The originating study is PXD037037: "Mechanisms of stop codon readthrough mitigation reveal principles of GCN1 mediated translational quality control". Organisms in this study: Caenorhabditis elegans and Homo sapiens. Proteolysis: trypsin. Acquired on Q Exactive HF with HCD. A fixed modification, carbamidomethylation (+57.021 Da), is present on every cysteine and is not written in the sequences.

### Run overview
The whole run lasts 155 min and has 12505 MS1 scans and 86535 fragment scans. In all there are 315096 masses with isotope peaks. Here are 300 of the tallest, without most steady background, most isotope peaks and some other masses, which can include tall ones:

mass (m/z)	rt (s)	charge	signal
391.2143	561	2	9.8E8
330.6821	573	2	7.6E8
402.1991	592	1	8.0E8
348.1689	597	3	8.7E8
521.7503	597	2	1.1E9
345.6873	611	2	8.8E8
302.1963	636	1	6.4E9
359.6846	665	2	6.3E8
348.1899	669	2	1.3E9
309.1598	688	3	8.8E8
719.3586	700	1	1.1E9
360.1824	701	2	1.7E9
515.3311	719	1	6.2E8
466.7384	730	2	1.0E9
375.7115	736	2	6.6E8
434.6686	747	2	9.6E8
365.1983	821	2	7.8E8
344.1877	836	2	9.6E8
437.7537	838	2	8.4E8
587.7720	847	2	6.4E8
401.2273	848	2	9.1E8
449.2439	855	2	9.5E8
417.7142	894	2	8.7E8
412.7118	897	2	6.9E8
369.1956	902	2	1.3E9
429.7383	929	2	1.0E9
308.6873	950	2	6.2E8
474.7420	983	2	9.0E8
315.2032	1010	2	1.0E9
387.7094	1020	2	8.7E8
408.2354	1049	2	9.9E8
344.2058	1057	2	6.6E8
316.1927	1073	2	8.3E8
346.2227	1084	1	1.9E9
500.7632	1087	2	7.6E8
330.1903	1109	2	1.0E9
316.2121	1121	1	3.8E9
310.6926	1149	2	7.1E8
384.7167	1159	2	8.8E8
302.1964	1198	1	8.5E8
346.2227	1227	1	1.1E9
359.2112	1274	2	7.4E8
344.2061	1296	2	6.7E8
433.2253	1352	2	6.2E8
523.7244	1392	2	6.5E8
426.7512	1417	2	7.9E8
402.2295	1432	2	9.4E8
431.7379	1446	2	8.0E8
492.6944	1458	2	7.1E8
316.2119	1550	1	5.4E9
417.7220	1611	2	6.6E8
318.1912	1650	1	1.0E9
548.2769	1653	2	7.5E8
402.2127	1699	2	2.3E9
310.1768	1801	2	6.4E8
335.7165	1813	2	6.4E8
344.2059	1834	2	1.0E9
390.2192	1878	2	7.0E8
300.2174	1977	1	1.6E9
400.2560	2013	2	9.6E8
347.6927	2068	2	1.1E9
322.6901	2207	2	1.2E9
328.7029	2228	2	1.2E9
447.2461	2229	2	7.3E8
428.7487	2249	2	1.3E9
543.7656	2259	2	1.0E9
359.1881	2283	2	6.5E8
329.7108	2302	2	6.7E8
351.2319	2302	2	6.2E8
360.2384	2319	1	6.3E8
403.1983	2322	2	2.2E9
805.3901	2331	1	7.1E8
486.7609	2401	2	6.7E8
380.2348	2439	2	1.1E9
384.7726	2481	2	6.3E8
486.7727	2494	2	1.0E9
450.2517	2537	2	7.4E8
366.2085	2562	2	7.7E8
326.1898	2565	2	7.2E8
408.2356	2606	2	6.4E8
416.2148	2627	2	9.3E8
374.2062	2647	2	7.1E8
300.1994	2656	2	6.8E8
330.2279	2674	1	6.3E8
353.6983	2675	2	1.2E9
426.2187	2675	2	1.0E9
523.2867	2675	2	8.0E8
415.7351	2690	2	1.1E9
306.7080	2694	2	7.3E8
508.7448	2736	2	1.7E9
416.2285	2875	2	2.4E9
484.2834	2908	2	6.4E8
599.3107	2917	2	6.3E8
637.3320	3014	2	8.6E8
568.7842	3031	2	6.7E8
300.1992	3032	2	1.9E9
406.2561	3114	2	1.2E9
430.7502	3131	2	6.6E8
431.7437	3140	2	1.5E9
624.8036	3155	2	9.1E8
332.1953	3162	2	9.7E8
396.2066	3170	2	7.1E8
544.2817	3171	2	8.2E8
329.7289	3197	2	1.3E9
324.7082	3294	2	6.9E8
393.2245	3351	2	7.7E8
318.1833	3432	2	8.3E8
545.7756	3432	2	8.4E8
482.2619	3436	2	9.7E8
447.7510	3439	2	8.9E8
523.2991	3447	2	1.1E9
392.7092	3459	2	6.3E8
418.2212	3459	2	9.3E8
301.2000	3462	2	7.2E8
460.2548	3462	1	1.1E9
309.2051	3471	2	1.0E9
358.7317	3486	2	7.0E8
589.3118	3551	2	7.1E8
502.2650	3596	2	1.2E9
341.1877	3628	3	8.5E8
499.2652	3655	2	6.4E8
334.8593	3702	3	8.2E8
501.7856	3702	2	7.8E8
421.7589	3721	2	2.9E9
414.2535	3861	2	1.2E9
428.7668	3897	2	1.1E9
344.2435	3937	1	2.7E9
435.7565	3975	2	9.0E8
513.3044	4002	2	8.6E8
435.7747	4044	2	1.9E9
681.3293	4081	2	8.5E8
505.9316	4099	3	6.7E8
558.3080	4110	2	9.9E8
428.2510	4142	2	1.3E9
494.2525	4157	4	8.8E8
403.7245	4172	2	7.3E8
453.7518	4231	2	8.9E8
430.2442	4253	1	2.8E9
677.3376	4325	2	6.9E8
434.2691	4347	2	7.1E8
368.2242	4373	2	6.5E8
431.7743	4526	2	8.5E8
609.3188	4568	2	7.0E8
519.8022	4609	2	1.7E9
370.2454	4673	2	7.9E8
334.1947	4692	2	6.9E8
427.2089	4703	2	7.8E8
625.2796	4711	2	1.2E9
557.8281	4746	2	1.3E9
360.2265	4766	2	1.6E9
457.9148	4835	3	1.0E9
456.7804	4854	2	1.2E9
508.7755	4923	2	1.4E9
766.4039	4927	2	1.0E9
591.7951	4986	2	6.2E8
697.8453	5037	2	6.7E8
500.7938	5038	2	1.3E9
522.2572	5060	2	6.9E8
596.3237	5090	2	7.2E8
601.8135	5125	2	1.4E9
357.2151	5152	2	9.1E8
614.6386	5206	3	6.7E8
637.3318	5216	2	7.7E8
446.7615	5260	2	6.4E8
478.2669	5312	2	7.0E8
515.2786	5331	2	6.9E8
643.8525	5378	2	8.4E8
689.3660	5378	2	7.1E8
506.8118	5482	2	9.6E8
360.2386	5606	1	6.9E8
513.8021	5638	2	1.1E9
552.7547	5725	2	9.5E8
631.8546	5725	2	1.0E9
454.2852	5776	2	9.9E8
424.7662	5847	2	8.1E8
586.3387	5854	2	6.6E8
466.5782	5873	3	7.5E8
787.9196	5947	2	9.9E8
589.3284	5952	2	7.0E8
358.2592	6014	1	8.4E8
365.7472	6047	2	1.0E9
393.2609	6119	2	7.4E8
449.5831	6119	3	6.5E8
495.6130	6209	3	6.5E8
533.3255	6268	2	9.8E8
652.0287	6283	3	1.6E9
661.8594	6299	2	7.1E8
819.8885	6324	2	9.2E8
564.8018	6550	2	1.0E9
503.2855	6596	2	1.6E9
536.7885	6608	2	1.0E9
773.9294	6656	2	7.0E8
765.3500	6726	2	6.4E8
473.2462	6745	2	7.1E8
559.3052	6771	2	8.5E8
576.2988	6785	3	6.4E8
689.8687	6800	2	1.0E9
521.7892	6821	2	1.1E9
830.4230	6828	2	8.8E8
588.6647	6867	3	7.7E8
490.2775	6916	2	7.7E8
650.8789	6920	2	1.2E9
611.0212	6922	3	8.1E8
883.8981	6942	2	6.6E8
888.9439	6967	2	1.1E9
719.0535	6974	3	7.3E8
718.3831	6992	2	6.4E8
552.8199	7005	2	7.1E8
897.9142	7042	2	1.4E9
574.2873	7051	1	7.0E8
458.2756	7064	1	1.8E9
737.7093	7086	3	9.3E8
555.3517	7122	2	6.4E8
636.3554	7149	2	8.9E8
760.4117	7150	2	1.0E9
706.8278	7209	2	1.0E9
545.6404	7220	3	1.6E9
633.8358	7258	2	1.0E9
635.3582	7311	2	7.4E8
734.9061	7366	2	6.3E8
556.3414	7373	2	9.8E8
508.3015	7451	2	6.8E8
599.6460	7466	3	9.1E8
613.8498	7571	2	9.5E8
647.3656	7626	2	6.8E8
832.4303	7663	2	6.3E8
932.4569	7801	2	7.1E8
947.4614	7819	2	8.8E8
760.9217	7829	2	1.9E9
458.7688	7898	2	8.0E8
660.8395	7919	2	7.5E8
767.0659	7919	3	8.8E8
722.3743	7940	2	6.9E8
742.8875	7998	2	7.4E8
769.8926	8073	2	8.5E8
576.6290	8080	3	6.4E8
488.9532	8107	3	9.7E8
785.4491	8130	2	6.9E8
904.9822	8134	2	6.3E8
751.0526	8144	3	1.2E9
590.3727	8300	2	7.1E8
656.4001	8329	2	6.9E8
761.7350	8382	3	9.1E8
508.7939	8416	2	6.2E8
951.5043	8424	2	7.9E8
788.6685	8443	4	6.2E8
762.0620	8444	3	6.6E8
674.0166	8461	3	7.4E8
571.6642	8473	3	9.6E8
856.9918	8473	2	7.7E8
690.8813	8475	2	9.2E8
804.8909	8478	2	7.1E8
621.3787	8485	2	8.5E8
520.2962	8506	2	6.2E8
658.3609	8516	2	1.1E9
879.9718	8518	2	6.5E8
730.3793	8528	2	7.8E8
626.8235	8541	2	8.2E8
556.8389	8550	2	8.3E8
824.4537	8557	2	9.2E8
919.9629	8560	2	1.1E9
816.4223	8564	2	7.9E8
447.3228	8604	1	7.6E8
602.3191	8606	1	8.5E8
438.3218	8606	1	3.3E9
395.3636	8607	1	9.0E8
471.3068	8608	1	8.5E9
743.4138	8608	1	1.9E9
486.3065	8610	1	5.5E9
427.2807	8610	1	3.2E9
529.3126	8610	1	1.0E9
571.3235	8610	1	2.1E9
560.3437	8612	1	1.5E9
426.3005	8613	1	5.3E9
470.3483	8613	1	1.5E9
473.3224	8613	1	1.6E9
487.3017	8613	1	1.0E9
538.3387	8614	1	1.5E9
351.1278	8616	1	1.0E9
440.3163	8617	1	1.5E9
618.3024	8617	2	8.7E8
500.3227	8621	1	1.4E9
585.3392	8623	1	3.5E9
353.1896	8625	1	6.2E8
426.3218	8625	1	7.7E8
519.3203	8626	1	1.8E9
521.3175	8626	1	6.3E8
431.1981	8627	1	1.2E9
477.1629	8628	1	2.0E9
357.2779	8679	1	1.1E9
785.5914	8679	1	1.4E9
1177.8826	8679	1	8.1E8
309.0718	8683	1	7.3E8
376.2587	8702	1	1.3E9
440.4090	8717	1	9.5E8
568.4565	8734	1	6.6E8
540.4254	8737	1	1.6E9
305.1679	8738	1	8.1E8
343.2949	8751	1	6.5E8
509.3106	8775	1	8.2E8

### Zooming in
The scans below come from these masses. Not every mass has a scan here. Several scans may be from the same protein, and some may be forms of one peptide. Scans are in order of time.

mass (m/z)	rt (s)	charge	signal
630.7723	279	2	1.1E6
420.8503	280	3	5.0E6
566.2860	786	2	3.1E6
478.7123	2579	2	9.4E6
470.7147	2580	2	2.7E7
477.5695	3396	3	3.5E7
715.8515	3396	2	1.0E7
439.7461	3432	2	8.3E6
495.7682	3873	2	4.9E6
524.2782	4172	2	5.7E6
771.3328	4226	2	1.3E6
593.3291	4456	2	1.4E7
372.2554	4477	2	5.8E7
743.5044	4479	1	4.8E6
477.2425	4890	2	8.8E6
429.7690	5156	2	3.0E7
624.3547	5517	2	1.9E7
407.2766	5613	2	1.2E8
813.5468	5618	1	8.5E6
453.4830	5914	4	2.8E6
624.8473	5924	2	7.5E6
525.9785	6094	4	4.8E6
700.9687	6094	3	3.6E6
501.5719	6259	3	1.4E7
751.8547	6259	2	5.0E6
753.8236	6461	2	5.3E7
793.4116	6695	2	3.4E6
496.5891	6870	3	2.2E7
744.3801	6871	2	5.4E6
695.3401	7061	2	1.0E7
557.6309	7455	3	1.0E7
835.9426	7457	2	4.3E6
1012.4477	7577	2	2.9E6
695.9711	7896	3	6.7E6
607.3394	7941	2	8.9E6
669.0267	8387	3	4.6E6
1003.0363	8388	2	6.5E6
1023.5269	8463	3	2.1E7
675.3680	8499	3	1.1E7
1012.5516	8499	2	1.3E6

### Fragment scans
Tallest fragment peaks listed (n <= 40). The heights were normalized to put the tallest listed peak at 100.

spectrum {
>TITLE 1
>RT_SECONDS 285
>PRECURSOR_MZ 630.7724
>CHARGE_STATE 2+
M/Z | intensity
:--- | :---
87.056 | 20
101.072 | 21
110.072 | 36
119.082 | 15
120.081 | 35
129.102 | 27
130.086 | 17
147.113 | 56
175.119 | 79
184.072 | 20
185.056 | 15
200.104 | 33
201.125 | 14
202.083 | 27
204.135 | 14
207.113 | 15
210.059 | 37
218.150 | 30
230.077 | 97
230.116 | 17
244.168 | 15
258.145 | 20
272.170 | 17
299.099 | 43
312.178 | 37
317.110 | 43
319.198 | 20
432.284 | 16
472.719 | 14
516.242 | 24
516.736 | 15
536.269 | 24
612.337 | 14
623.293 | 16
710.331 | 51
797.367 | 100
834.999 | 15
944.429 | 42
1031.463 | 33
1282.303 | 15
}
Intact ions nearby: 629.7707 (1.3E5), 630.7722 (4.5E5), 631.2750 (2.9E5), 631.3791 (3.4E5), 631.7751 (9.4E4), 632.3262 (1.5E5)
Likeliest peptide: NDSFSSSSHHR, probability 99%
Peak labels:
175.119,y_1
312.178,y_2
536.269,y_4
623.293,y_5
710.331,y_6
797.367,y_7
944.429,y_8
472.719,y_8^2
1031.463,y_9
516.242,y_9^2
230.077,b_2
317.110,b_3
299.099,b_3-18
87.056,a_1
202.083,a_2
110.072,immonium H
120.081,immonium F

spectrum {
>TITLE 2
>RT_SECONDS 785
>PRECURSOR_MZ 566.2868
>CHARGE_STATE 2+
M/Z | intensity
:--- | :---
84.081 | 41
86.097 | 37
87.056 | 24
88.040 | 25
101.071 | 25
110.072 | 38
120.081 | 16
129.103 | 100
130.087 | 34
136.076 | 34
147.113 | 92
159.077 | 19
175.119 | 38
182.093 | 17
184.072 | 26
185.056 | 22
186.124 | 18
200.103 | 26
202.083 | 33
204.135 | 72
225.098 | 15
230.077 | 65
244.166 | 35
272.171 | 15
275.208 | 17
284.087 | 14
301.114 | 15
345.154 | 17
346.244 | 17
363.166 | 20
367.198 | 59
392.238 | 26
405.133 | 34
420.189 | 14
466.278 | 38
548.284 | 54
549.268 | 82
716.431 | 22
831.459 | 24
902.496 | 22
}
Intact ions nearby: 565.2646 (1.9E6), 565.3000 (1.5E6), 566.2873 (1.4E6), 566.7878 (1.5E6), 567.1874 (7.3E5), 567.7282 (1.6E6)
Likeliest peptide: NDADLQEAKK, probability 99%
Peak labels:
147.113,y_1
275.208,y_2
346.244,y_3
716.431,y_6
831.459,y_7
902.496,y_8
230.077,b_2
301.114,b_3
129.103,y_1-18
130.087,y_1-17
284.087,b_3-17
87.056,a_1
202.083,a_2
84.081,immonium K-17
86.097,immonium L/I
88.040,immonium D
101.071,immonium Q

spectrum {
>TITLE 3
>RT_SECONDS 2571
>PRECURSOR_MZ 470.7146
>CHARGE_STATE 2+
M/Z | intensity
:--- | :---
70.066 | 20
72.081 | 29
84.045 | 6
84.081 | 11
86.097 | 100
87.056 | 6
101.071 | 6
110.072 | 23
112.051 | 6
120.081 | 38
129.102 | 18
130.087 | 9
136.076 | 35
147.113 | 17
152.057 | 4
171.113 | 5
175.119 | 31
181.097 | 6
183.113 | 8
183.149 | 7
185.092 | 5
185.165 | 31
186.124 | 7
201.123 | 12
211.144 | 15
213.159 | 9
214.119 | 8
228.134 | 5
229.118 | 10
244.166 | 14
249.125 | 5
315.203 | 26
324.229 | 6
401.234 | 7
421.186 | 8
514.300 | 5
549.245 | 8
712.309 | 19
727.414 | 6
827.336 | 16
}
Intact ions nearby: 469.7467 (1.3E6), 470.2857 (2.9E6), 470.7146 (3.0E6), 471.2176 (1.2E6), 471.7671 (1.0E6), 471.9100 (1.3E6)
Likeliest peptide: IDYQMDR, probability 99%
Peak labels:
175.119,y_1
421.186,y_3
549.245,y_4
712.309,y_5
827.336,y_6
229.118,b_2
201.123,a_2
84.045,immonium Q-17
86.097,immonium L/I
101.071,immonium Q
136.076,immonium Y

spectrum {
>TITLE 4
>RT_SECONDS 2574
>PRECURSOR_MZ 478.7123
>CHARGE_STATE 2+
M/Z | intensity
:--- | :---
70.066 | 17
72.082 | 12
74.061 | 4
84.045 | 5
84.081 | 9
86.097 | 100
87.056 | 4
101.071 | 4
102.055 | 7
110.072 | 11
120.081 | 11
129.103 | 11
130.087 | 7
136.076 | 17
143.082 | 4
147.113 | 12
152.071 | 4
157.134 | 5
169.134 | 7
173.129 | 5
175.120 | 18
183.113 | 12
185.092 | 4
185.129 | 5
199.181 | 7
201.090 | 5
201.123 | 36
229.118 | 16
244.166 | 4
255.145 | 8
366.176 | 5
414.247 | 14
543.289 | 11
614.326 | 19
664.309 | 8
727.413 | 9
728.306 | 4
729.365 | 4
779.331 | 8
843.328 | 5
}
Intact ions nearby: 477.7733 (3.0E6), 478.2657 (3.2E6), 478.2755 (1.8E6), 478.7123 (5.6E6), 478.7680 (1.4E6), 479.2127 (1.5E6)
Against scan 3, this peptide measures about 16.00 Da heavier. Recurring here: that scan's b_2 and y_1. Shifted by that mass: scan 3's y_5 to 728.306, y_6 to 843.328.
Likeliest peptide: IDYQM(ox)DR, probability 95%
Peak labels:
175.120,y_1
728.306,y_5
843.328,y_6
229.118,b_2
664.309,y_5-64
779.331,y_6-64
201.123,a_2
84.045,immonium Q-17
86.097,immonium L/I
101.071,immonium Q
136.076,immonium Y

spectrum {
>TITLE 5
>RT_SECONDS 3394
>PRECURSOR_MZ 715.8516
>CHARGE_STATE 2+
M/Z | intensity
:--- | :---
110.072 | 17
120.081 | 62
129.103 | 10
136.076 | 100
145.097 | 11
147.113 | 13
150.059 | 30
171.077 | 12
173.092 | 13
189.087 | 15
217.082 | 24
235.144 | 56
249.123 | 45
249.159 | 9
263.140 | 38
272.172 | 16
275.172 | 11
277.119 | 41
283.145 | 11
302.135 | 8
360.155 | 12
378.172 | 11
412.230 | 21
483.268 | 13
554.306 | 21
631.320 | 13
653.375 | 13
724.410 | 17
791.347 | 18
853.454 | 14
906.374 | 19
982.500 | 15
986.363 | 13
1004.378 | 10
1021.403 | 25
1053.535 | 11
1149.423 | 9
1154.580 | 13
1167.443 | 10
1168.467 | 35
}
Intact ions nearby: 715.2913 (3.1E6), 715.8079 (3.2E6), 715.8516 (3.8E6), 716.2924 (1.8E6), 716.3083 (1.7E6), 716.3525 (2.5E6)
Likeliest peptide: FETAEEAVAAHAGK, probability 99%
Peak labels:
147.113,y_1
275.172,y_3
412.230,y_4
483.268,y_5
554.306,y_6
653.375,y_7
724.410,y_8
853.454,y_9
982.500,y_10
1053.535,y_11
1154.580,y_12
277.119,b_2
129.103,y_1-18
360.155,b_3-18
249.123,a_2
145.097,internal TA-28
173.092,internal TA
302.135,internal ETA
110.072,immonium H
120.081,immonium F

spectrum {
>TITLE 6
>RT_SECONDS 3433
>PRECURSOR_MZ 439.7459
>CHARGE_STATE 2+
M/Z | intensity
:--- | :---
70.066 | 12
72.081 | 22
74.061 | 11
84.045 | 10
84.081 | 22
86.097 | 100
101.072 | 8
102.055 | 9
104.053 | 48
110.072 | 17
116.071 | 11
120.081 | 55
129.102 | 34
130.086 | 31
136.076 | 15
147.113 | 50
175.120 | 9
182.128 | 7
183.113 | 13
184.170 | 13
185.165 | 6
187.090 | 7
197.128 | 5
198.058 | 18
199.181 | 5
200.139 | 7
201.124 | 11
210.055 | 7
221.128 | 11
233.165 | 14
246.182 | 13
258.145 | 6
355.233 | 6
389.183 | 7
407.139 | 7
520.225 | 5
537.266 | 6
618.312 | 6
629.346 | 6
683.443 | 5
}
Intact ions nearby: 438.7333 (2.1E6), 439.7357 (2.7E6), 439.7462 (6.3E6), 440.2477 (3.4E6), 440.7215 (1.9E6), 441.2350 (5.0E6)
Likeliest peptide: M(ox)MQLIVK, probability 75%; alternatively MM(ox)QLIVK, probability 25%
The site of the modification is ambiguous.
Peak labels (first sequence):
147.113,y_1
246.182,y_2
407.139,b_3
520.225,b_4
129.102,y_1-18
130.086,y_1-17
355.233,internal QLI
72.081,immonium V
84.045,immonium Q-17
84.081,immonium K-17
86.097,immonium L/I
101.072,immonium Q
104.053,immonium M

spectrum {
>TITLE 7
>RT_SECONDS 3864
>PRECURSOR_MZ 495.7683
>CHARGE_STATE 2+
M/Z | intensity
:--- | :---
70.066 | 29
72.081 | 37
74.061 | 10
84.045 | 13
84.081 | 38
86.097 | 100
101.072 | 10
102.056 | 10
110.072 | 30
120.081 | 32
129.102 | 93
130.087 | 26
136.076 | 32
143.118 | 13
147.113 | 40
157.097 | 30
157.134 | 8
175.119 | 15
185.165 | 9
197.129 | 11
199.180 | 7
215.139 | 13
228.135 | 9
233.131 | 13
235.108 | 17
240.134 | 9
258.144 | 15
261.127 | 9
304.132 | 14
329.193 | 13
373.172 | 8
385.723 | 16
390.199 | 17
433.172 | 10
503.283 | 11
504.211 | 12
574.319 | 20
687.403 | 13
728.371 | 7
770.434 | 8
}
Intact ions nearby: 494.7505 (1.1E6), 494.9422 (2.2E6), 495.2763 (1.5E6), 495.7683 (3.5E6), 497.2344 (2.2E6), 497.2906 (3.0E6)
Likeliest peptide: GVM(ox)LALNEK, probability 99%
Peak labels:
147.113,y_1
390.199,y_3
503.283,y_4
574.319,y_5
687.403,y_6
157.097,b_2
304.132,b_3
130.087,y_1-17
258.144,y_2-18
373.172,y_3-17
240.134,b_3-64
129.102,a_2
228.135,internal LN
233.131,internal M(ox)L-28
261.127,internal M(ox)L
72.081,immonium V
84.045,immonium E-18
84.081,immonium K-17
86.097,immonium L/I
102.056,immonium E

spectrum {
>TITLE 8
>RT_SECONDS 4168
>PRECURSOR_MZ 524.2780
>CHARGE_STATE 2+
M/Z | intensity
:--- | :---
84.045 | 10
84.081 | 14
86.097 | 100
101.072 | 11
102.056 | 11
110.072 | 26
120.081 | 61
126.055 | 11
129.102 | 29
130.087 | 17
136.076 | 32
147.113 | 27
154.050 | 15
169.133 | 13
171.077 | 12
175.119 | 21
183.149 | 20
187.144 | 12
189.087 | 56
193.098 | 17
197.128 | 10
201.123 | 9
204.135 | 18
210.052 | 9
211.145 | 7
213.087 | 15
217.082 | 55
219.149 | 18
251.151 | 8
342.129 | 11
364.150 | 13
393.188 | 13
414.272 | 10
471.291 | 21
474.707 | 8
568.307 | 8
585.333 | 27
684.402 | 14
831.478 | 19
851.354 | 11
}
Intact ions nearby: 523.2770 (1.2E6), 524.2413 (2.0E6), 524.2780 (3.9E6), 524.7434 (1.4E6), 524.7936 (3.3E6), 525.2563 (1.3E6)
Likeliest peptide: SEFVNGPLGK, probability 99%
Peak labels:
147.113,y_1
204.135,y_2
414.272,y_4
471.291,y_5
585.333,y_6
684.402,y_7
831.478,y_8
217.082,b_2
364.150,b_3
129.102,y_1-18
130.087,y_1-17
568.307,y_6-17
189.087,a_2
183.149,internal PL-28
211.145,internal PL
84.045,immonium E-18
84.081,immonium K-17
86.097,immonium L/I
102.056,immonium E
120.081,immonium F

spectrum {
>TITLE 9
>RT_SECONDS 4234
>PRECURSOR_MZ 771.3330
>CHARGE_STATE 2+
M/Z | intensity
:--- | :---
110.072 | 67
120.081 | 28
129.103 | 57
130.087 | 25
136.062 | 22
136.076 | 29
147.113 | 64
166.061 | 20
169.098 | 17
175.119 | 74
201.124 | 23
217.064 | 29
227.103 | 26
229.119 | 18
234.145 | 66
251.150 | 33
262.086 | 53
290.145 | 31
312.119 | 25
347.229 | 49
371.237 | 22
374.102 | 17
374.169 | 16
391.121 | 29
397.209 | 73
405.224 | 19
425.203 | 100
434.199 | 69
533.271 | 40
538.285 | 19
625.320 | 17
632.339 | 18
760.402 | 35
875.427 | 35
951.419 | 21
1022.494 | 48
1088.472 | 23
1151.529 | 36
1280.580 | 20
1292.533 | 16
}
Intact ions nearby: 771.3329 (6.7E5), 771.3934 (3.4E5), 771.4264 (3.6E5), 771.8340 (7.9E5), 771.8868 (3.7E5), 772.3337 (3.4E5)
Likeliest peptide: M(ox)NEEFDQVVGSDR, probability 99%
Peak labels:
175.119,y_1
290.145,y_2
434.199,y_4
533.271,y_5
632.339,y_6
760.402,y_7
875.427,y_8
1022.494,y_9
1151.529,y_10
1280.580,y_11
262.086,b_2
391.121,b_3
374.102,b_3-17
120.081,immonium F

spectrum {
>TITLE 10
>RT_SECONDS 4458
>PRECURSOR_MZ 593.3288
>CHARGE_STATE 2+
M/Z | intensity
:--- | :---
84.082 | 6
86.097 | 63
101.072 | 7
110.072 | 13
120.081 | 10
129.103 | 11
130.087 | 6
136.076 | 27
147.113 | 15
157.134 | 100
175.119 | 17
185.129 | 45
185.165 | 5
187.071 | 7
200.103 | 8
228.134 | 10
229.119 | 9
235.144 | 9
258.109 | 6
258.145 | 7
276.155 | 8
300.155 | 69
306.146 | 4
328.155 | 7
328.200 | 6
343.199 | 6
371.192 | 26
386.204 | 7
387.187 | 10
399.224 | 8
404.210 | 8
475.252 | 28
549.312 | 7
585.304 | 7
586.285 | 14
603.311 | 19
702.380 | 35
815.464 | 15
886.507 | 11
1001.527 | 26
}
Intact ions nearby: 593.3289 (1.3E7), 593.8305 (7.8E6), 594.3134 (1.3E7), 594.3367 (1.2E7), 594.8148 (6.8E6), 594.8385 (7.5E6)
Likeliest peptide: ALDALVQAQEK, probability 99%
Peak labels:
147.113,y_1
276.155,y_2
404.210,y_3
475.252,y_4
603.311,y_5
702.380,y_6
815.464,y_7
886.507,y_8
1001.527,y_9
185.129,b_2
300.155,b_3
371.192,b_4
129.103,y_1-18
130.087,y_1-17
258.145,y_2-18
386.204,y_3-18
387.187,y_3-17
585.304,y_5-18
586.285,y_5-17
157.134,a_2
343.199,a_4
187.071,internal DA
200.103,internal QA
228.134,internal VQ
229.119,internal LD
258.109,internal QE
399.224,internal DALV
84.082,immonium K-17
86.097,immonium L/I
101.072,immonium Q

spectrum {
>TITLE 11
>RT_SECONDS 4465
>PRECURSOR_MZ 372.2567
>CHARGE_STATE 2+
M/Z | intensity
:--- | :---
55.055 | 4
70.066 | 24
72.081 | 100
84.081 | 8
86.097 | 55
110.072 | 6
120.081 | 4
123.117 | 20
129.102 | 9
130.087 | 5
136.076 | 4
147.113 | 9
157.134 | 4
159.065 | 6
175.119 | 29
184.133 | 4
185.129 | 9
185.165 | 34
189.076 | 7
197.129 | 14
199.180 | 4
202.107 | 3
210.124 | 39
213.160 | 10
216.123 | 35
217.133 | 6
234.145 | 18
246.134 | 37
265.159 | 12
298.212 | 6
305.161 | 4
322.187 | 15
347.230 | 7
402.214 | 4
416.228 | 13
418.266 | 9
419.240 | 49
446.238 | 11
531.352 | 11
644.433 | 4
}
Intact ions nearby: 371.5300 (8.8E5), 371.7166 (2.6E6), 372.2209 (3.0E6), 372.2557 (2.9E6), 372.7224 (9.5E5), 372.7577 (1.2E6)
Likeliest peptide: VLIALSK, probability 95%
Peak labels:
147.113,y_1
234.145,y_2
347.230,y_3
418.266,y_4
531.352,y_5
644.433,y_6
213.160,b_2
129.102,y_1-18
130.087,y_1-17
185.165,a_2
157.134,internal IA-28
185.129,internal IA
298.212,internal LIA
72.081,immonium V
84.081,immonium K-17
86.097,immonium L/I

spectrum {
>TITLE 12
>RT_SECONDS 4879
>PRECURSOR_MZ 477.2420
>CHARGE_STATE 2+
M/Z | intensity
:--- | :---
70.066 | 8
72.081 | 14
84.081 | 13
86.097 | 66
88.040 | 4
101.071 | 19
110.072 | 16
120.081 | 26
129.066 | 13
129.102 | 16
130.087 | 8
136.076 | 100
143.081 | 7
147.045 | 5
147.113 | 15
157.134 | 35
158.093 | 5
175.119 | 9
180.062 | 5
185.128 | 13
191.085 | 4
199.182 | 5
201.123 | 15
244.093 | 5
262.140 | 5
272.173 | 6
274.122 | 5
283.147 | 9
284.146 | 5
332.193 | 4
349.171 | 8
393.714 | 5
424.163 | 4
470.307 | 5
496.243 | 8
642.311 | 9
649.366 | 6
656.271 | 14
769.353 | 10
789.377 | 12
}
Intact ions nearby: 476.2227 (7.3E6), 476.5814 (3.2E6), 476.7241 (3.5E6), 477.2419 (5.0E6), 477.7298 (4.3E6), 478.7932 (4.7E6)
Likeliest peptide: ALICFSDK, probability 99%
Peak labels:
147.113,y_1
262.140,y_2
349.171,y_3
496.243,y_4
656.271,y_5
769.353,y_6
185.128,b_2
129.102,y_1-18
130.087,y_1-17
157.134,a_2
84.081,immonium K-17
86.097,immonium L/I
88.040,immonium D
120.081,immonium F

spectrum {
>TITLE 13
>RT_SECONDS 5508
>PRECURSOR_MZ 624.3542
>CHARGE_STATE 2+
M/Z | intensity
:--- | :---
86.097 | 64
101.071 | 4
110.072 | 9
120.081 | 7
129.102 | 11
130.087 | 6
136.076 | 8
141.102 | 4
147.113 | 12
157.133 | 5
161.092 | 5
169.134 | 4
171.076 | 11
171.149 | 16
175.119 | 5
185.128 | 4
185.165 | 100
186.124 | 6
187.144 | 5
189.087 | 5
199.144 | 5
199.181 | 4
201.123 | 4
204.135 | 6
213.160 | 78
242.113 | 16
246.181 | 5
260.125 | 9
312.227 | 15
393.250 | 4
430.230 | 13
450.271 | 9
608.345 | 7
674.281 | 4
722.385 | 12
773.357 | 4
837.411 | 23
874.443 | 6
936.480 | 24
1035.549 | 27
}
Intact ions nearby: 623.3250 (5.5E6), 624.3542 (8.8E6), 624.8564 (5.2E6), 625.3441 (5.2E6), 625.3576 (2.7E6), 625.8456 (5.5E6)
Likeliest peptide: VIVVDNGTGFVK, probability 99%
Peak labels:
147.113,y_1
246.181,y_2
393.250,y_3
450.271,y_4
608.345,y_6
722.385,y_7
837.411,y_8
936.480,y_9
1035.549,y_10
213.160,b_2
312.227,b_3
129.102,y_1-18
130.087,y_1-17
185.165,a_2
171.149,internal VV-28
199.144,internal VV
86.097,immonium L/I
120.081,immonium F

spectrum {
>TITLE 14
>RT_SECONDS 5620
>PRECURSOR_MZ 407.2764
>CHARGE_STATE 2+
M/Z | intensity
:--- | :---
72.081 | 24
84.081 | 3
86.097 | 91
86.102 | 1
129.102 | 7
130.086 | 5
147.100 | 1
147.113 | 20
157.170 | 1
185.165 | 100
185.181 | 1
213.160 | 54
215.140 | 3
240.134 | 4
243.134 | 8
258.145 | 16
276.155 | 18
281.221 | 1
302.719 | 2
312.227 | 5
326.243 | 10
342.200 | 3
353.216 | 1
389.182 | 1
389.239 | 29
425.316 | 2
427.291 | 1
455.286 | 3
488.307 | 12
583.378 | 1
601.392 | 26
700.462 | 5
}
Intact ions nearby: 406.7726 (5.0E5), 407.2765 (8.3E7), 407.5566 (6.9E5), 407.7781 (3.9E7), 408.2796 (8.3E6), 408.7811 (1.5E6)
Likeliest peptide: LVLVLEK, probability 95%
Peak labels:
147.113,y_1
276.155,y_2
389.239,y_3
488.307,y_4
601.392,y_5
700.462,y_6
213.160,b_2
326.243,b_3
425.316,b_4
129.102,y_1-18
130.086,y_1-17
258.145,y_2-18
583.378,y_5-18
185.165,a_2
215.140,internal LE-28
243.134,internal LE
312.227,internal VLV
342.200,internal VLE
455.286,internal LVLE
72.081,immonium V
84.081,immonium K-17
86.097,immonium L/I

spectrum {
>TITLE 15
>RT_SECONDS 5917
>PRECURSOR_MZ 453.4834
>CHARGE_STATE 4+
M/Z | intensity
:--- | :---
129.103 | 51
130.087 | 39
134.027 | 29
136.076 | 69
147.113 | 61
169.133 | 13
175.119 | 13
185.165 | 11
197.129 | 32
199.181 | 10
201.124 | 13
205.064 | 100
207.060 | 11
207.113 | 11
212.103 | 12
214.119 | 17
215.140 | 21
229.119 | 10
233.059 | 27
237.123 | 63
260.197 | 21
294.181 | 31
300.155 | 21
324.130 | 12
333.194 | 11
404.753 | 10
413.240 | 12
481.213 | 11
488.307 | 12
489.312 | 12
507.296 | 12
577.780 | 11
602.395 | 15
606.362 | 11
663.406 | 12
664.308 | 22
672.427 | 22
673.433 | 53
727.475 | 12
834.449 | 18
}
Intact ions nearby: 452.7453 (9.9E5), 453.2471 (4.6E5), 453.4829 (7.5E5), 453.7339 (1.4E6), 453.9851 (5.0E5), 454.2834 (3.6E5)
Likeliest peptide: TYADHVHHMIVNVFK, probability 90%
Peak labels:
147.113,y_1
294.181,y_2
197.129,y_3^2
507.296,y_4
606.362,y_5
481.213,b_8^2
129.103,y_1-18
130.087,y_1-17
237.123,a_2
324.130,internal ADH
136.076,immonium Y

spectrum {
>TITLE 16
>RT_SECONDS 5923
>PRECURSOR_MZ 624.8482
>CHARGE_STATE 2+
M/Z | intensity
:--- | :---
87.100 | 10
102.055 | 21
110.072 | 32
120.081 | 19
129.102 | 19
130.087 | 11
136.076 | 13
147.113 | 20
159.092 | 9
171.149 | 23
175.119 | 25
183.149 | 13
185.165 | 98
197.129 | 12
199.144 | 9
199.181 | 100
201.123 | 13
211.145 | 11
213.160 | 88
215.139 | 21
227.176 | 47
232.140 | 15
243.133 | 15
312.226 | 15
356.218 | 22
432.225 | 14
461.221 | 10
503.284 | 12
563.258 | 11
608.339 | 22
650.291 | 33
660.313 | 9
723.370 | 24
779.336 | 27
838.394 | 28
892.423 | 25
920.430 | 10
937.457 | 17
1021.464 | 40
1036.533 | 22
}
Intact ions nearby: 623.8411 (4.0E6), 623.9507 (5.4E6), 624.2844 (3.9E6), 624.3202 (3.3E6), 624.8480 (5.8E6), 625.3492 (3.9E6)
Relative to scan 13, this peptide measures about 0.99 Da heavier. The peaks in common include scan 13's b_2, b_3, y_1 and y_6. Shifted by that mass: scan 13's y_7 to 723.370, y_8 to 838.394, y_9 to 937.457, y_10 to 1036.533.
Likeliest peptide: VIVVDN(deam)GTGFVK, probability 99%
Peak labels:
147.113,y_1
608.339,y_6
723.370,y_7
838.394,y_8
937.457,y_9
1036.533,y_10
213.160,b_2
312.226,b_3
129.102,y_1-18
130.087,y_1-17
920.430,y_9-17
185.165,a_2
120.081,immonium F

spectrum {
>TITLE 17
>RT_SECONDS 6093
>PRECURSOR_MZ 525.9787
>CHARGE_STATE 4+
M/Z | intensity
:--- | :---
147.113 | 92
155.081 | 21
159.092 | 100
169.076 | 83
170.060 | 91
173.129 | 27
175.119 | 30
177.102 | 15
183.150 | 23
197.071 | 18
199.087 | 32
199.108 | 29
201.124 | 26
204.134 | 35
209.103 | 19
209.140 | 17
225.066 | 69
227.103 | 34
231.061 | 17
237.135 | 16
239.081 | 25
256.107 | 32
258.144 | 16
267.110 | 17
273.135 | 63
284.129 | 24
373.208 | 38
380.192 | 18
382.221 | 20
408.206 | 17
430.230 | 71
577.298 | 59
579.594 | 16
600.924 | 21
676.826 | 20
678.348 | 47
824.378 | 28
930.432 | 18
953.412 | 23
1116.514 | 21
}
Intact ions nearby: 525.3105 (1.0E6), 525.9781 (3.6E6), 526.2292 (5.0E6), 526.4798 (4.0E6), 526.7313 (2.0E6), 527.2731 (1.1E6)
Likeliest peptide: NWDDM(ox)AHVWDHTFGPEK, probability 99%
Peak labels:
147.113,y_1
373.208,y_3
430.230,y_4
577.298,y_5
678.348,y_6
408.206,y_7^2
930.432,y_8
1116.514,y_9
676.826,y_11^2
600.924,y_15^3
258.144,y_2-18
273.135,a_2
155.081,internal GP
199.108,internal PE-28
209.103,internal AH
209.140,internal HV-28
227.103,internal PE
231.061,internal DD
237.135,internal HV
159.092,immonium W

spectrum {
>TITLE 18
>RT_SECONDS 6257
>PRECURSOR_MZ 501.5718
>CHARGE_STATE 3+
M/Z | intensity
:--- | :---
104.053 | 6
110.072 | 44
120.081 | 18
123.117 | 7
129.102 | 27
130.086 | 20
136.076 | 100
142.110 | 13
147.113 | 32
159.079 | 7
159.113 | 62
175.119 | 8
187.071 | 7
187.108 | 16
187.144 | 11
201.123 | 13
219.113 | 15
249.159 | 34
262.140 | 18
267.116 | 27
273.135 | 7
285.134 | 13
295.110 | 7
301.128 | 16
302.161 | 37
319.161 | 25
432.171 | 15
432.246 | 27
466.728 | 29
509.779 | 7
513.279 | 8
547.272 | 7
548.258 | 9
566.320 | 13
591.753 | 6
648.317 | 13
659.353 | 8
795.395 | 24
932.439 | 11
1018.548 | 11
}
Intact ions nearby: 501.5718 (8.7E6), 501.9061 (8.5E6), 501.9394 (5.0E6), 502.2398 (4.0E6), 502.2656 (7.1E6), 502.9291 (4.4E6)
Likeliest peptide: LYMYHFTDIGDK, probability 99%
Peak labels:
147.113,y_1
262.140,y_2
319.161,y_3
432.246,y_4
547.272,y_5
648.317,y_6
795.395,y_7
932.439,y_8
466.728,y_8^2
548.258,y_9^2
129.102,y_1-18
130.086,y_1-17
249.159,a_2
267.116,internal YM-28
273.135,internal YH-28
285.134,internal HF
295.110,internal YM
301.128,internal YH
432.171,internal MYH
104.053,immonium M
110.072,immonium H
120.081,immonium F
136.076,immonium Y

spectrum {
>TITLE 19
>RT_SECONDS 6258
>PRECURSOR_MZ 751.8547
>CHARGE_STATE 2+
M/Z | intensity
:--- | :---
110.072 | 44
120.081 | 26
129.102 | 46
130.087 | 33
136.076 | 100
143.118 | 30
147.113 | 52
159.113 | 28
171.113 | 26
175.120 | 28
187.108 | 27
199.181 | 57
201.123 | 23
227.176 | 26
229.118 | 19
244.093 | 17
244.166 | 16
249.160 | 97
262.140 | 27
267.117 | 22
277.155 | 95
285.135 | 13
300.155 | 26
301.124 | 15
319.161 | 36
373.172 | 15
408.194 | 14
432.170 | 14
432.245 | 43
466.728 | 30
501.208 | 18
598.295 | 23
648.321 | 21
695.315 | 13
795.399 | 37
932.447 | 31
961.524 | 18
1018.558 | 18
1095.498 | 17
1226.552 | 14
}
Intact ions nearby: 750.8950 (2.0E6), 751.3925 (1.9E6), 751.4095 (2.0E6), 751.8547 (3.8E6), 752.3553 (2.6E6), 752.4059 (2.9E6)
Same neutral mass as scan 18, at another charge and at about the same time. Shared peaks include that scan's y_1, y_2, y_3, y_4, y_6, y_8 and y_8^2.
Likeliest peptide: LYMYHFTDIGDK, probability 99%
Peak labels:
147.113,y_1
262.140,y_2
319.161,y_3
432.245,y_4
648.321,y_6
932.447,y_8
466.728,y_8^2
1226.552,y_10
695.315,y_11^2
277.155,b_2
408.194,b_3
129.102,y_1-18
130.087,y_1-17
249.160,a_2
143.118,internal IG-28
171.113,internal IG
201.123,internal DI-28
229.118,internal DI
285.135,internal HF
432.170,internal MYH
501.208,internal HFTD
110.072,immonium H
120.081,immonium F
136.076,immonium Y

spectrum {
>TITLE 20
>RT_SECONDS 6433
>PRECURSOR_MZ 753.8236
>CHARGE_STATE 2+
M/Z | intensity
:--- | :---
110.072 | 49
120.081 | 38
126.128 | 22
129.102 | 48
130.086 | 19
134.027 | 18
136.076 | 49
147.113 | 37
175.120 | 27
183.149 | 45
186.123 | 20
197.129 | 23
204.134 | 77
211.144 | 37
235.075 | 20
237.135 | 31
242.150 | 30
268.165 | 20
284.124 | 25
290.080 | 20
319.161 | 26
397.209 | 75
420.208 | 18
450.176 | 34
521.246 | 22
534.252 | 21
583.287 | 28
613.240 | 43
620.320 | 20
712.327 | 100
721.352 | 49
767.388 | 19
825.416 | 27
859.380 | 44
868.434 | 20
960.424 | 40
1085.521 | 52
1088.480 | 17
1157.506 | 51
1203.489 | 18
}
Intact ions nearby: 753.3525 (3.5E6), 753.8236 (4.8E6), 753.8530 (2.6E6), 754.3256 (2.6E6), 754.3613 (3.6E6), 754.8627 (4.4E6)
Likeliest peptide: unassigned

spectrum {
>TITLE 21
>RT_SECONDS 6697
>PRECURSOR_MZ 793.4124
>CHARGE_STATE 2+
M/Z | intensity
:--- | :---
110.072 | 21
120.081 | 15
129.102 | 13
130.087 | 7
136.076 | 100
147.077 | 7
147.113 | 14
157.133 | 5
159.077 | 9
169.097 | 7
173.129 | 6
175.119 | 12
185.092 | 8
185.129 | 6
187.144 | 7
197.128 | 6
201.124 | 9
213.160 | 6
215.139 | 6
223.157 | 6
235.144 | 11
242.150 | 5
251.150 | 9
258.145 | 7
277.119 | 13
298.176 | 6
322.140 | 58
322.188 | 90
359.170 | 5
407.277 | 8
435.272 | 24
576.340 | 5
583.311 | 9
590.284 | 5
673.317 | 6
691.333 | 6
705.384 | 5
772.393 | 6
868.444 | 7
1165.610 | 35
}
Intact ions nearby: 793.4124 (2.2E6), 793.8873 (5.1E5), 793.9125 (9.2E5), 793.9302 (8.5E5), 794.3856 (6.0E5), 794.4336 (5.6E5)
Likeliest peptide: SAYVPSLYETVTQK, probability 99%
Peak labels:
147.113,y_1
576.340,y_5
705.384,y_6
868.444,y_7
1165.610,y_10
583.311,y_10^2
159.077,b_2
322.140,b_3
129.102,y_1-18
130.087,y_1-17
258.145,y_2-17
173.129,internal SL-28
185.092,internal PS
197.128,internal VP
201.124,internal SL
298.176,internal PSL
590.284,internal PSLYE
691.333,internal PSLYET
136.076,immonium Y

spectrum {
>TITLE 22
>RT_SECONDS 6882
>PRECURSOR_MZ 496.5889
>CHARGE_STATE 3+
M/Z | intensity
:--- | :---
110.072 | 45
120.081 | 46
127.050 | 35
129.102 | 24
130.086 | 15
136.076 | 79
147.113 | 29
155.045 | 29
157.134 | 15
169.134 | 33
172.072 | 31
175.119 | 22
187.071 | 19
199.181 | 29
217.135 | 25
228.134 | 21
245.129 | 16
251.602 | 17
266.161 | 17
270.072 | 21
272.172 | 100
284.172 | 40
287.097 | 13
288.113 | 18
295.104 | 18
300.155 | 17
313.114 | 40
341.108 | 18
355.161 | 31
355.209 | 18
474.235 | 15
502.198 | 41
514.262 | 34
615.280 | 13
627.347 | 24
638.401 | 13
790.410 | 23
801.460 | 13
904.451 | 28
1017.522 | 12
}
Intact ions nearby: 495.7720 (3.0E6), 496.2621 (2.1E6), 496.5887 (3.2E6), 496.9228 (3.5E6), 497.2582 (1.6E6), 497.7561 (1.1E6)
Likeliest peptide: GNDALLNYLTEHK, probability 99%
Peak labels:
147.113,y_1
284.172,y_2
514.262,y_4
627.347,y_5
790.410,y_6
904.451,y_7
172.072,b_2
287.097,b_3
129.102,y_1-18
130.086,y_1-17
266.161,y_2-18
155.045,b_2-17
270.072,b_3-17
341.108,b_4-17
187.071,internal DA
228.134,internal LN
300.155,internal DAL
110.072,immonium H
136.076,immonium Y

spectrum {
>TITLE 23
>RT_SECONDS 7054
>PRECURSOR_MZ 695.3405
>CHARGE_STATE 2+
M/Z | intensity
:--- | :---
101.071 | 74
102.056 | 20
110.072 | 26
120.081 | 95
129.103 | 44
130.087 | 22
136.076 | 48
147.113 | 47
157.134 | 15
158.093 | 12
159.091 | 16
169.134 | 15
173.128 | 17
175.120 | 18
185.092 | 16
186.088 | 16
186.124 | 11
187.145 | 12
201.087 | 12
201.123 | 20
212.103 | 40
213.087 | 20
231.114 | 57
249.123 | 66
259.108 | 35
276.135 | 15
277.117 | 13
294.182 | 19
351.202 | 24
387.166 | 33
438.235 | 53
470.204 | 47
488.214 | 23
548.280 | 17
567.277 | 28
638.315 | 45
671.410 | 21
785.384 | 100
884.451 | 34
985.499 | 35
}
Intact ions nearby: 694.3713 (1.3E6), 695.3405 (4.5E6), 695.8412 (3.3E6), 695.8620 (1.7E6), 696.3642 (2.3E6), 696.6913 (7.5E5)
Likeliest peptide: EFQTVFAESGFK, probability 99%
Peak labels:
147.113,y_1
294.182,y_2
351.202,y_3
438.235,y_4
567.277,y_5
638.315,y_6
785.384,y_7
884.451,y_8
985.499,y_9
277.117,b_2
129.103,y_1-18
130.087,y_1-17
548.280,y_10-18^2
259.108,b_2-18
387.166,b_3-18
488.214,b_4-18
102.056,a_1
249.123,a_2
173.128,internal TV-28
201.087,internal AE
201.123,internal TV
276.135,internal FQ
101.071,immonium Q
120.081,immonium F

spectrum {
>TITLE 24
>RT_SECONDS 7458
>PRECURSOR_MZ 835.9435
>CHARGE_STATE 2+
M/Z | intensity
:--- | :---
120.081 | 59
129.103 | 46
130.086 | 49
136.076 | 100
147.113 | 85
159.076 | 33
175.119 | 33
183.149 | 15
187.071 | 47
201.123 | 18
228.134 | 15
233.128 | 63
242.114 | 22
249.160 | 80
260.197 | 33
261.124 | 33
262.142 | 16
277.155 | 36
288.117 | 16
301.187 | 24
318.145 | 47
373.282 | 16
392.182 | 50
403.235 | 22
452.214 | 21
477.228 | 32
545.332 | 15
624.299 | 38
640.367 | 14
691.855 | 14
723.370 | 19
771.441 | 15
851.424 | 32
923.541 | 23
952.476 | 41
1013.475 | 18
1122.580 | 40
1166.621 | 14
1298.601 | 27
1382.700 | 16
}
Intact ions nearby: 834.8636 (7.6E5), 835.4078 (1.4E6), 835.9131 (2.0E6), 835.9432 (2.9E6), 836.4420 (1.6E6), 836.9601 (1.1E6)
Likeliest peptide: LYDLDQHQLGDLIK, probability 99%
Peak labels:
147.113,y_1
260.197,y_2
373.282,y_3
545.332,y_5
923.541,y_8
1166.621,y_10
277.155,b_2
392.182,b_3
1013.475,b_8
1298.601,b_11
129.103,y_1-18
130.086,y_1-17
249.160,a_2
136.076,immonium Y

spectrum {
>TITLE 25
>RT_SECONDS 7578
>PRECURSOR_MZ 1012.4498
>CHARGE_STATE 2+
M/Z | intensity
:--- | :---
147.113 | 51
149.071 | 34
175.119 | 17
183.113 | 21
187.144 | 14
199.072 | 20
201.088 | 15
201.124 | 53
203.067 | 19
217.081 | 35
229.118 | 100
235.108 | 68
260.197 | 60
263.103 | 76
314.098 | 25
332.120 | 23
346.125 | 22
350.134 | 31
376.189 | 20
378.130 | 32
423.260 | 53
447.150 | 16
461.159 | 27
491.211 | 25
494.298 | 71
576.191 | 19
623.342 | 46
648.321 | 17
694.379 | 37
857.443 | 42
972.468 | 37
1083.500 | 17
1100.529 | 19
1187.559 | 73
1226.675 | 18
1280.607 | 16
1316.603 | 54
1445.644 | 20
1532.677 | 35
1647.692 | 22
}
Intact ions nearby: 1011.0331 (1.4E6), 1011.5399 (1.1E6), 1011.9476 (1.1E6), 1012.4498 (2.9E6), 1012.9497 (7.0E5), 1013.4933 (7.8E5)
Likeliest peptide: IDFDSEESQDYAEAYLK isolated at M+1, probability 99%
Peak labels:
147.113,y_1
260.197,y_2
423.260,y_3
494.298,y_4
623.342,y_5
694.379,y_6
857.443,y_7
972.468,y_8
1100.529,y_9
1187.559,y_10
1316.603,y_11
1445.644,y_12
1532.677,y_13
1647.692,y_14
229.118,b_2
376.189,b_3
491.211,b_4
1083.500,y_9-17
201.124,a_2
199.072,internal SE-18
201.088,internal AE
203.067,internal DS
217.081,internal SE
235.108,internal YA
263.103,internal DF
346.125,internal SEE
350.134,internal FDS
378.130,internal DFD

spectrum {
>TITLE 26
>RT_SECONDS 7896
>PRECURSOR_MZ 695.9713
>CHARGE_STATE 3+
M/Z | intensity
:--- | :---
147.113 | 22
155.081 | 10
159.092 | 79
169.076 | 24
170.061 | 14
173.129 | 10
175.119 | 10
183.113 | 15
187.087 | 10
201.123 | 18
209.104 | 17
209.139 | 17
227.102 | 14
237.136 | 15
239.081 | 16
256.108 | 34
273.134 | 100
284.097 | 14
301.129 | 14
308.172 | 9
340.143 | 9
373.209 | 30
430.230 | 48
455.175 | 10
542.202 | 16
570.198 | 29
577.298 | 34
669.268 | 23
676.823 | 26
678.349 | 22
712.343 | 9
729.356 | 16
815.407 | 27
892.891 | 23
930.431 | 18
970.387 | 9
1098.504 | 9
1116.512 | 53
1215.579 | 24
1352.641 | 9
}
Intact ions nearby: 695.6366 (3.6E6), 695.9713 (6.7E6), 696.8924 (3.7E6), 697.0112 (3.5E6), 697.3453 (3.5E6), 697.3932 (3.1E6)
Likeliest peptide: NWDDMAHVWDHTFGPEK isolated at M+1, probability 98%
Peak labels:
147.113,y_1
373.209,y_3
430.230,y_4
577.298,y_5
678.349,y_6
815.407,y_7
930.431,y_8
1116.512,y_9
1215.579,y_10
1352.641,y_11
676.823,y_11^2
712.343,y_12^2
892.891,y_15^2
301.129,b_2
1098.504,y_9-18
273.134,a_2
155.081,internal GP
209.104,internal AH
209.139,internal HV-28
227.102,internal PE
237.136,internal HV
308.172,internal AHV
340.143,internal MAH
159.092,immonium W

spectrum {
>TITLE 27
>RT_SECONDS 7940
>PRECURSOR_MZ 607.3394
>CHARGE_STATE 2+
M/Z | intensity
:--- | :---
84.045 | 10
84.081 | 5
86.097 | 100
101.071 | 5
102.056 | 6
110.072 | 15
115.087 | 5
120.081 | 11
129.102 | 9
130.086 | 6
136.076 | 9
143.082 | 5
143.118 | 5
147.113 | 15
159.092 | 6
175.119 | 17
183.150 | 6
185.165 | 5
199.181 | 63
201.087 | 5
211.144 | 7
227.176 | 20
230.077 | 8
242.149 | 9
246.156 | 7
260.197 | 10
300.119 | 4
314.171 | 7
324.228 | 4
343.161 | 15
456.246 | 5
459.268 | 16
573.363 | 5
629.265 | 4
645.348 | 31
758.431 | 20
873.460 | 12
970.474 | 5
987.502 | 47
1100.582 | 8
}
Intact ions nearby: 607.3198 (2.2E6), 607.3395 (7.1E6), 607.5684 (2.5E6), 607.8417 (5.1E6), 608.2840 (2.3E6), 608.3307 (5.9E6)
Likeliest peptide: LLNDLWNVAR, probability 99%
Peak labels:
175.119,y_1
246.156,y_2
459.268,y_4
645.348,y_5
758.431,y_6
873.460,y_7
987.502,y_8
1100.582,y_9
227.176,b_2
456.246,b_4
970.474,y_8-17
199.181,a_2
230.077,internal ND
343.161,internal LND
86.097,immonium L/I
159.092,immonium W

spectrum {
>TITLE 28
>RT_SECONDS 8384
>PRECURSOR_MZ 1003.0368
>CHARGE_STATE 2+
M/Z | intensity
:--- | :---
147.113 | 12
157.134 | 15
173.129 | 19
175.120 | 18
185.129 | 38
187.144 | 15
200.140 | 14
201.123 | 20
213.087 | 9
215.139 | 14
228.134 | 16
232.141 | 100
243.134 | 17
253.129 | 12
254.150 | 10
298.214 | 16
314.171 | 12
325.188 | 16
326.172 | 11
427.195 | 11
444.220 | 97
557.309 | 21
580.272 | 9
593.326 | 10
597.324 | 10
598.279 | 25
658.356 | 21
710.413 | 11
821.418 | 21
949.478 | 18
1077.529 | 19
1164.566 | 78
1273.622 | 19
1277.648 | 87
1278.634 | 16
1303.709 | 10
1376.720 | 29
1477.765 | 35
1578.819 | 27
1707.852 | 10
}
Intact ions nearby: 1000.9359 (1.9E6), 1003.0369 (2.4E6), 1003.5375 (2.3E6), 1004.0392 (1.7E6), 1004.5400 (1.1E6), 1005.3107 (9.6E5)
Likeliest peptide: LALETTVLSQQYTLPDGR, probability 99%
Peak labels:
175.120,y_1
232.141,y_2
444.220,y_4
557.309,y_5
658.356,y_6
821.418,y_7
949.478,y_8
1077.529,y_9
1164.566,y_10
1277.648,y_11
1376.720,y_12
1477.765,y_13
1578.819,y_14
1707.852,y_15
185.129,b_2
298.214,b_3
427.195,y_4-17
710.413,b_7-18
157.134,a_2
173.129,internal TV-28
187.144,internal TL-28
201.123,internal TV
213.087,internal PD
215.139,internal TL
243.134,internal LE
314.171,internal ALE
326.172,internal LPD

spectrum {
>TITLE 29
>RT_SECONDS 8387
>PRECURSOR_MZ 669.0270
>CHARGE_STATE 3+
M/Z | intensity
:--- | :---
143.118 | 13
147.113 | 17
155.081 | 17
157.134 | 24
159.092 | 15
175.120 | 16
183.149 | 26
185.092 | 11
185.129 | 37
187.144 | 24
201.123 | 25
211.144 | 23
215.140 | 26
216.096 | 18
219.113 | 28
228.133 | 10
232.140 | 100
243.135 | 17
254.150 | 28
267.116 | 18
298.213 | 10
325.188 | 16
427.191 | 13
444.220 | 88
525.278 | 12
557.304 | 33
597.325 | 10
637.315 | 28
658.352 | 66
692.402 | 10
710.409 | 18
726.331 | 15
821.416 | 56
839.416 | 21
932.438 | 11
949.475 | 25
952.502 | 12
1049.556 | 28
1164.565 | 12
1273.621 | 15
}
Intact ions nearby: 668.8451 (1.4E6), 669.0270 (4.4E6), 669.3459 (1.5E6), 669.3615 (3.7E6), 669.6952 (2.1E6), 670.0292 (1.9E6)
The same neutral mass as scan 28, at another charge and at about the same time. Recurring here: that scan's y_1, y_2, y_4, y_5, y_6, y_7, y_8 and y_10.
Likeliest peptide: LALETTVLSQQYTLPDGR, probability 99%
Peak labels:
175.120,y_1
232.140,y_2
444.220,y_4
557.304,y_5
658.352,y_6
821.416,y_7
949.475,y_8
1164.565,y_10
185.129,b_2
298.213,b_3
427.191,y_4-17
710.409,b_7-18
157.134,a_2
183.149,internal LP-28
187.144,internal TL-28
201.123,internal TV
211.144,internal LP
215.140,internal TL
243.135,internal LE
Likely also present: WTPLLFDTTDK [z=2] - y_1 147.113, y_6 726.331, y_7 839.416, y_8 952.502, y_9 1049.556

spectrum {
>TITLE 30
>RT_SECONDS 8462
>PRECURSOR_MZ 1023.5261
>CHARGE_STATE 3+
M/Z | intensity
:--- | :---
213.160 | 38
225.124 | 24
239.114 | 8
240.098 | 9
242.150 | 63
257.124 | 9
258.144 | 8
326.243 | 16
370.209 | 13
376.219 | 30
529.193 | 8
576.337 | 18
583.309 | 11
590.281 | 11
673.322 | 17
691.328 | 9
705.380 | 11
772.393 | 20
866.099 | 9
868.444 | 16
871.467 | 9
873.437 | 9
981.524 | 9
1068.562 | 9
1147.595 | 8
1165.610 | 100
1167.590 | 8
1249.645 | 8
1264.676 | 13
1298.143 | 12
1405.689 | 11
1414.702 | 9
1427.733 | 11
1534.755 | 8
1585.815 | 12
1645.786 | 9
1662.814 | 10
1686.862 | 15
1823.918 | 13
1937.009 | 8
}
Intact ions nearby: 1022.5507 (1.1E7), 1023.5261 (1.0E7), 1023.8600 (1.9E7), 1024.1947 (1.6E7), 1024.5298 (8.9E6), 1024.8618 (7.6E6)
Compared with scan 21, the neutral mass is about 1482.75 Da heavier. Recurring here: that scan's y_5, y_6, y_7, y_10 and y_10^2.
Likeliest peptide: IQQSDSQFVVLHTSAYVPSLYETVTQK, probability 99%
Peak labels:
376.219,y_3
576.337,y_5
705.380,y_6
868.444,y_7
981.524,y_8
1068.562,y_9
1165.610,y_10
583.309,y_10^2
1264.676,y_11
1427.733,y_12
1585.815,y_14
1686.862,y_15
1823.918,y_16
1937.009,y_17
242.150,b_2
370.209,b_3
258.144,y_2-17
1147.595,y_10-18
1298.143,y_23-17^2
1405.689,y_25-17^2
225.124,b_2-17
213.160,internal VL
239.114,internal HT
257.124,internal QQ
590.281,internal PSLYE
691.328,internal PSLYET

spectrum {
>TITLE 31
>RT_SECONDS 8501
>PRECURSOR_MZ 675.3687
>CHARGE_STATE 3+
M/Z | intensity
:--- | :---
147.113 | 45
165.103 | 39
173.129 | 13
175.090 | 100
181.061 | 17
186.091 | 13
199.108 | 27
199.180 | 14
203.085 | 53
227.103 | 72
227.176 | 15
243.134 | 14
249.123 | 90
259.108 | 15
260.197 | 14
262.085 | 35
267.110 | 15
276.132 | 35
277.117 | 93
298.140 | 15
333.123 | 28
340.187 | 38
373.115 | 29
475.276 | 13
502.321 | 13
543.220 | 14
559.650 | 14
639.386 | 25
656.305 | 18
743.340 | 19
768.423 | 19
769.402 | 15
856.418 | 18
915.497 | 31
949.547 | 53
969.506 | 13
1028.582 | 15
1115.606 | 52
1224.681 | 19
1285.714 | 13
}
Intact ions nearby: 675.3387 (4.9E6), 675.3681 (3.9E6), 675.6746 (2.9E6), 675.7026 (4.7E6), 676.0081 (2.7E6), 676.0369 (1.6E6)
Likeliest peptide: FEAPEILFQPHLINVEK, probability 90%
Peak labels:
147.113,y_1
949.547,y_8
475.276,y_8^2
1224.681,y_10
559.650,y_14^3
277.117,b_2
768.423,b_13^2
259.108,b_2-18
249.123,a_2
298.140,internal EAP
340.187,internal PEI

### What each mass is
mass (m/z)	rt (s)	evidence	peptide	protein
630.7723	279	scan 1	NDSFSSSSHHR	hrpu-2
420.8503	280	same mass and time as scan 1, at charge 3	NDSFSSSSHHR	hrpu-2
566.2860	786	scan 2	NDADLQEAKK	ribo-1
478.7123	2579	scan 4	IDYQM(ox)DR	ribo-1
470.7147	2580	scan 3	IDYQMDR	ribo-1
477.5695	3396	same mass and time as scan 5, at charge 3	FETAEEAVAAHAGK	hrpu-2
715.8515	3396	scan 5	FETAEEAVAAHAGK	hrpu-2
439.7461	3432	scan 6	M(ox)MQLIVK (site uncertain)	hrpu-2
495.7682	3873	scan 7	GVM(ox)LALNEK	syx-3
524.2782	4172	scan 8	SEFVNGPLGK	Lipase maturation factor (Q2L6Y0)
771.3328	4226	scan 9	M(ox)NEEFDQVVGSDR	cyp-33c5
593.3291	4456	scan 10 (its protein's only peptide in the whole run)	ALDALVQAQEK	Sodium-calcium exchanger (O45630) (rests on one peptide)
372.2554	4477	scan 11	VLIALSK	ribo-1
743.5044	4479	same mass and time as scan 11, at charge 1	VLIALSK	ribo-1
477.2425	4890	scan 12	ALICFSDK	hrpu-2
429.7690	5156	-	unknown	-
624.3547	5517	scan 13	VIVVDNGTGFVK	arx-2
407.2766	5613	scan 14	LVLVLEK	ribo-1
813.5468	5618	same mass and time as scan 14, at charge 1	LVLVLEK	ribo-1
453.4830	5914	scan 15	TYADHVHHMIVNVFK	metl-9
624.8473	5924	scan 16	VIVVDN(deam)GTGFVK	arx-2
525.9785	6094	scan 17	NWDDM(ox)AHVWDHTFGPEK	arx-2
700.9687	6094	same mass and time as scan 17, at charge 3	NWDDM(ox)AHVWDHTFGPEK	arx-2
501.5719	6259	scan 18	LYMYHFTDIGDK	Lipase maturation factor (Q2L6Y0)
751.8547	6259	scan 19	LYMYHFTDIGDK	Lipase maturation factor (Q2L6Y0)
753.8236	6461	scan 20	unknown	-
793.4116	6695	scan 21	SAYVPSLYETVTQK	ribo-1
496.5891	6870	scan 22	GNDALLNYLTEHK	Lipase maturation factor (Q2L6Y0)
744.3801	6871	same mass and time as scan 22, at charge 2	GNDALLNYLTEHK	Lipase maturation factor (Q2L6Y0)
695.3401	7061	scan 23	EFQTVFAESGFK	snrp-200
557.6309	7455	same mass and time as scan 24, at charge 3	LYDLDQHQLGDLIK	snrp-200
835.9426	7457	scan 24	LYDLDQHQLGDLIK	snrp-200
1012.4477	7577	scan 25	IDFDSEESQDYAEAYLK isolated at M+1	cyp-33c5
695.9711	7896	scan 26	NWDDMAHVWDHTFGPEK isolated at M+1	arx-2
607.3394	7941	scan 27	LLNDLWNVAR	metl-9
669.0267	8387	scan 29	LALETTVLSQQYTLPDGR	arx-2
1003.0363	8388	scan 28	LALETTVLSQQYTLPDGR	arx-2
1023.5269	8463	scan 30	IQQSDSQFVVLHTSAYVPSLYETVTQK	ribo-1
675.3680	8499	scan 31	FEAPEILFQPHLINVEK	arx-2
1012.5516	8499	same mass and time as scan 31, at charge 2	FEAPEILFQPHLINVEK	arx-2

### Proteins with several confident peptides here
- Scans 1, 5, 6 and 12: 4 peptides of RRM domain-containing protein (hrpu-2, G4SPY1). These scans cover residues 113-120, 369-375, 416-429 and 604-614 of its 676 residues.
- Scans 2, 3, 4, 11, 14, 21 and 30: 6 peptides of Dolichyl-diphosphooligosaccharide--protein glycosyltransferase subunit 1 (ribo-1, Q9GZH4). These scans cover residues 54-60, 127-153, 246-252, 390-396 and 491-500 of its 586 residues.
- Scans 8, 18, 19 and 22: 3 peptides of Lipase maturation factor (CELE_K11G12.6, Q2L6Y0). These scans cover residues 525-536, 554-566 and 573-582 of its 624 residues.
- Scans 9 and 25: 2 peptides of CYtochrome P450 family (cyp-33c5, O16671). These scans cover residues 256-272 and 327-339 of its 494 residues.
- Scans 13, 16, 17, 26, 28, 29 and 31: 4 peptides of Actin-related protein 2 (arx-2, P53489). These scans cover residues 8-19, 81-97, 233-250 and 259-275 of its 395 residues.
- Scans 15 and 27: 2 peptides of DREV methyltransferase (metl-9, Q22123). These scans cover residues 183-192 and 231-245 of its 311 residues.
- Scans 23 and 24: 2 peptides of U5 small nuclear ribonucleoprotein 200 kDa helicase (snrp-200, Q9U2G0). These scans cover residues 1146-1159 and 1309-1320 of its 2145 residues.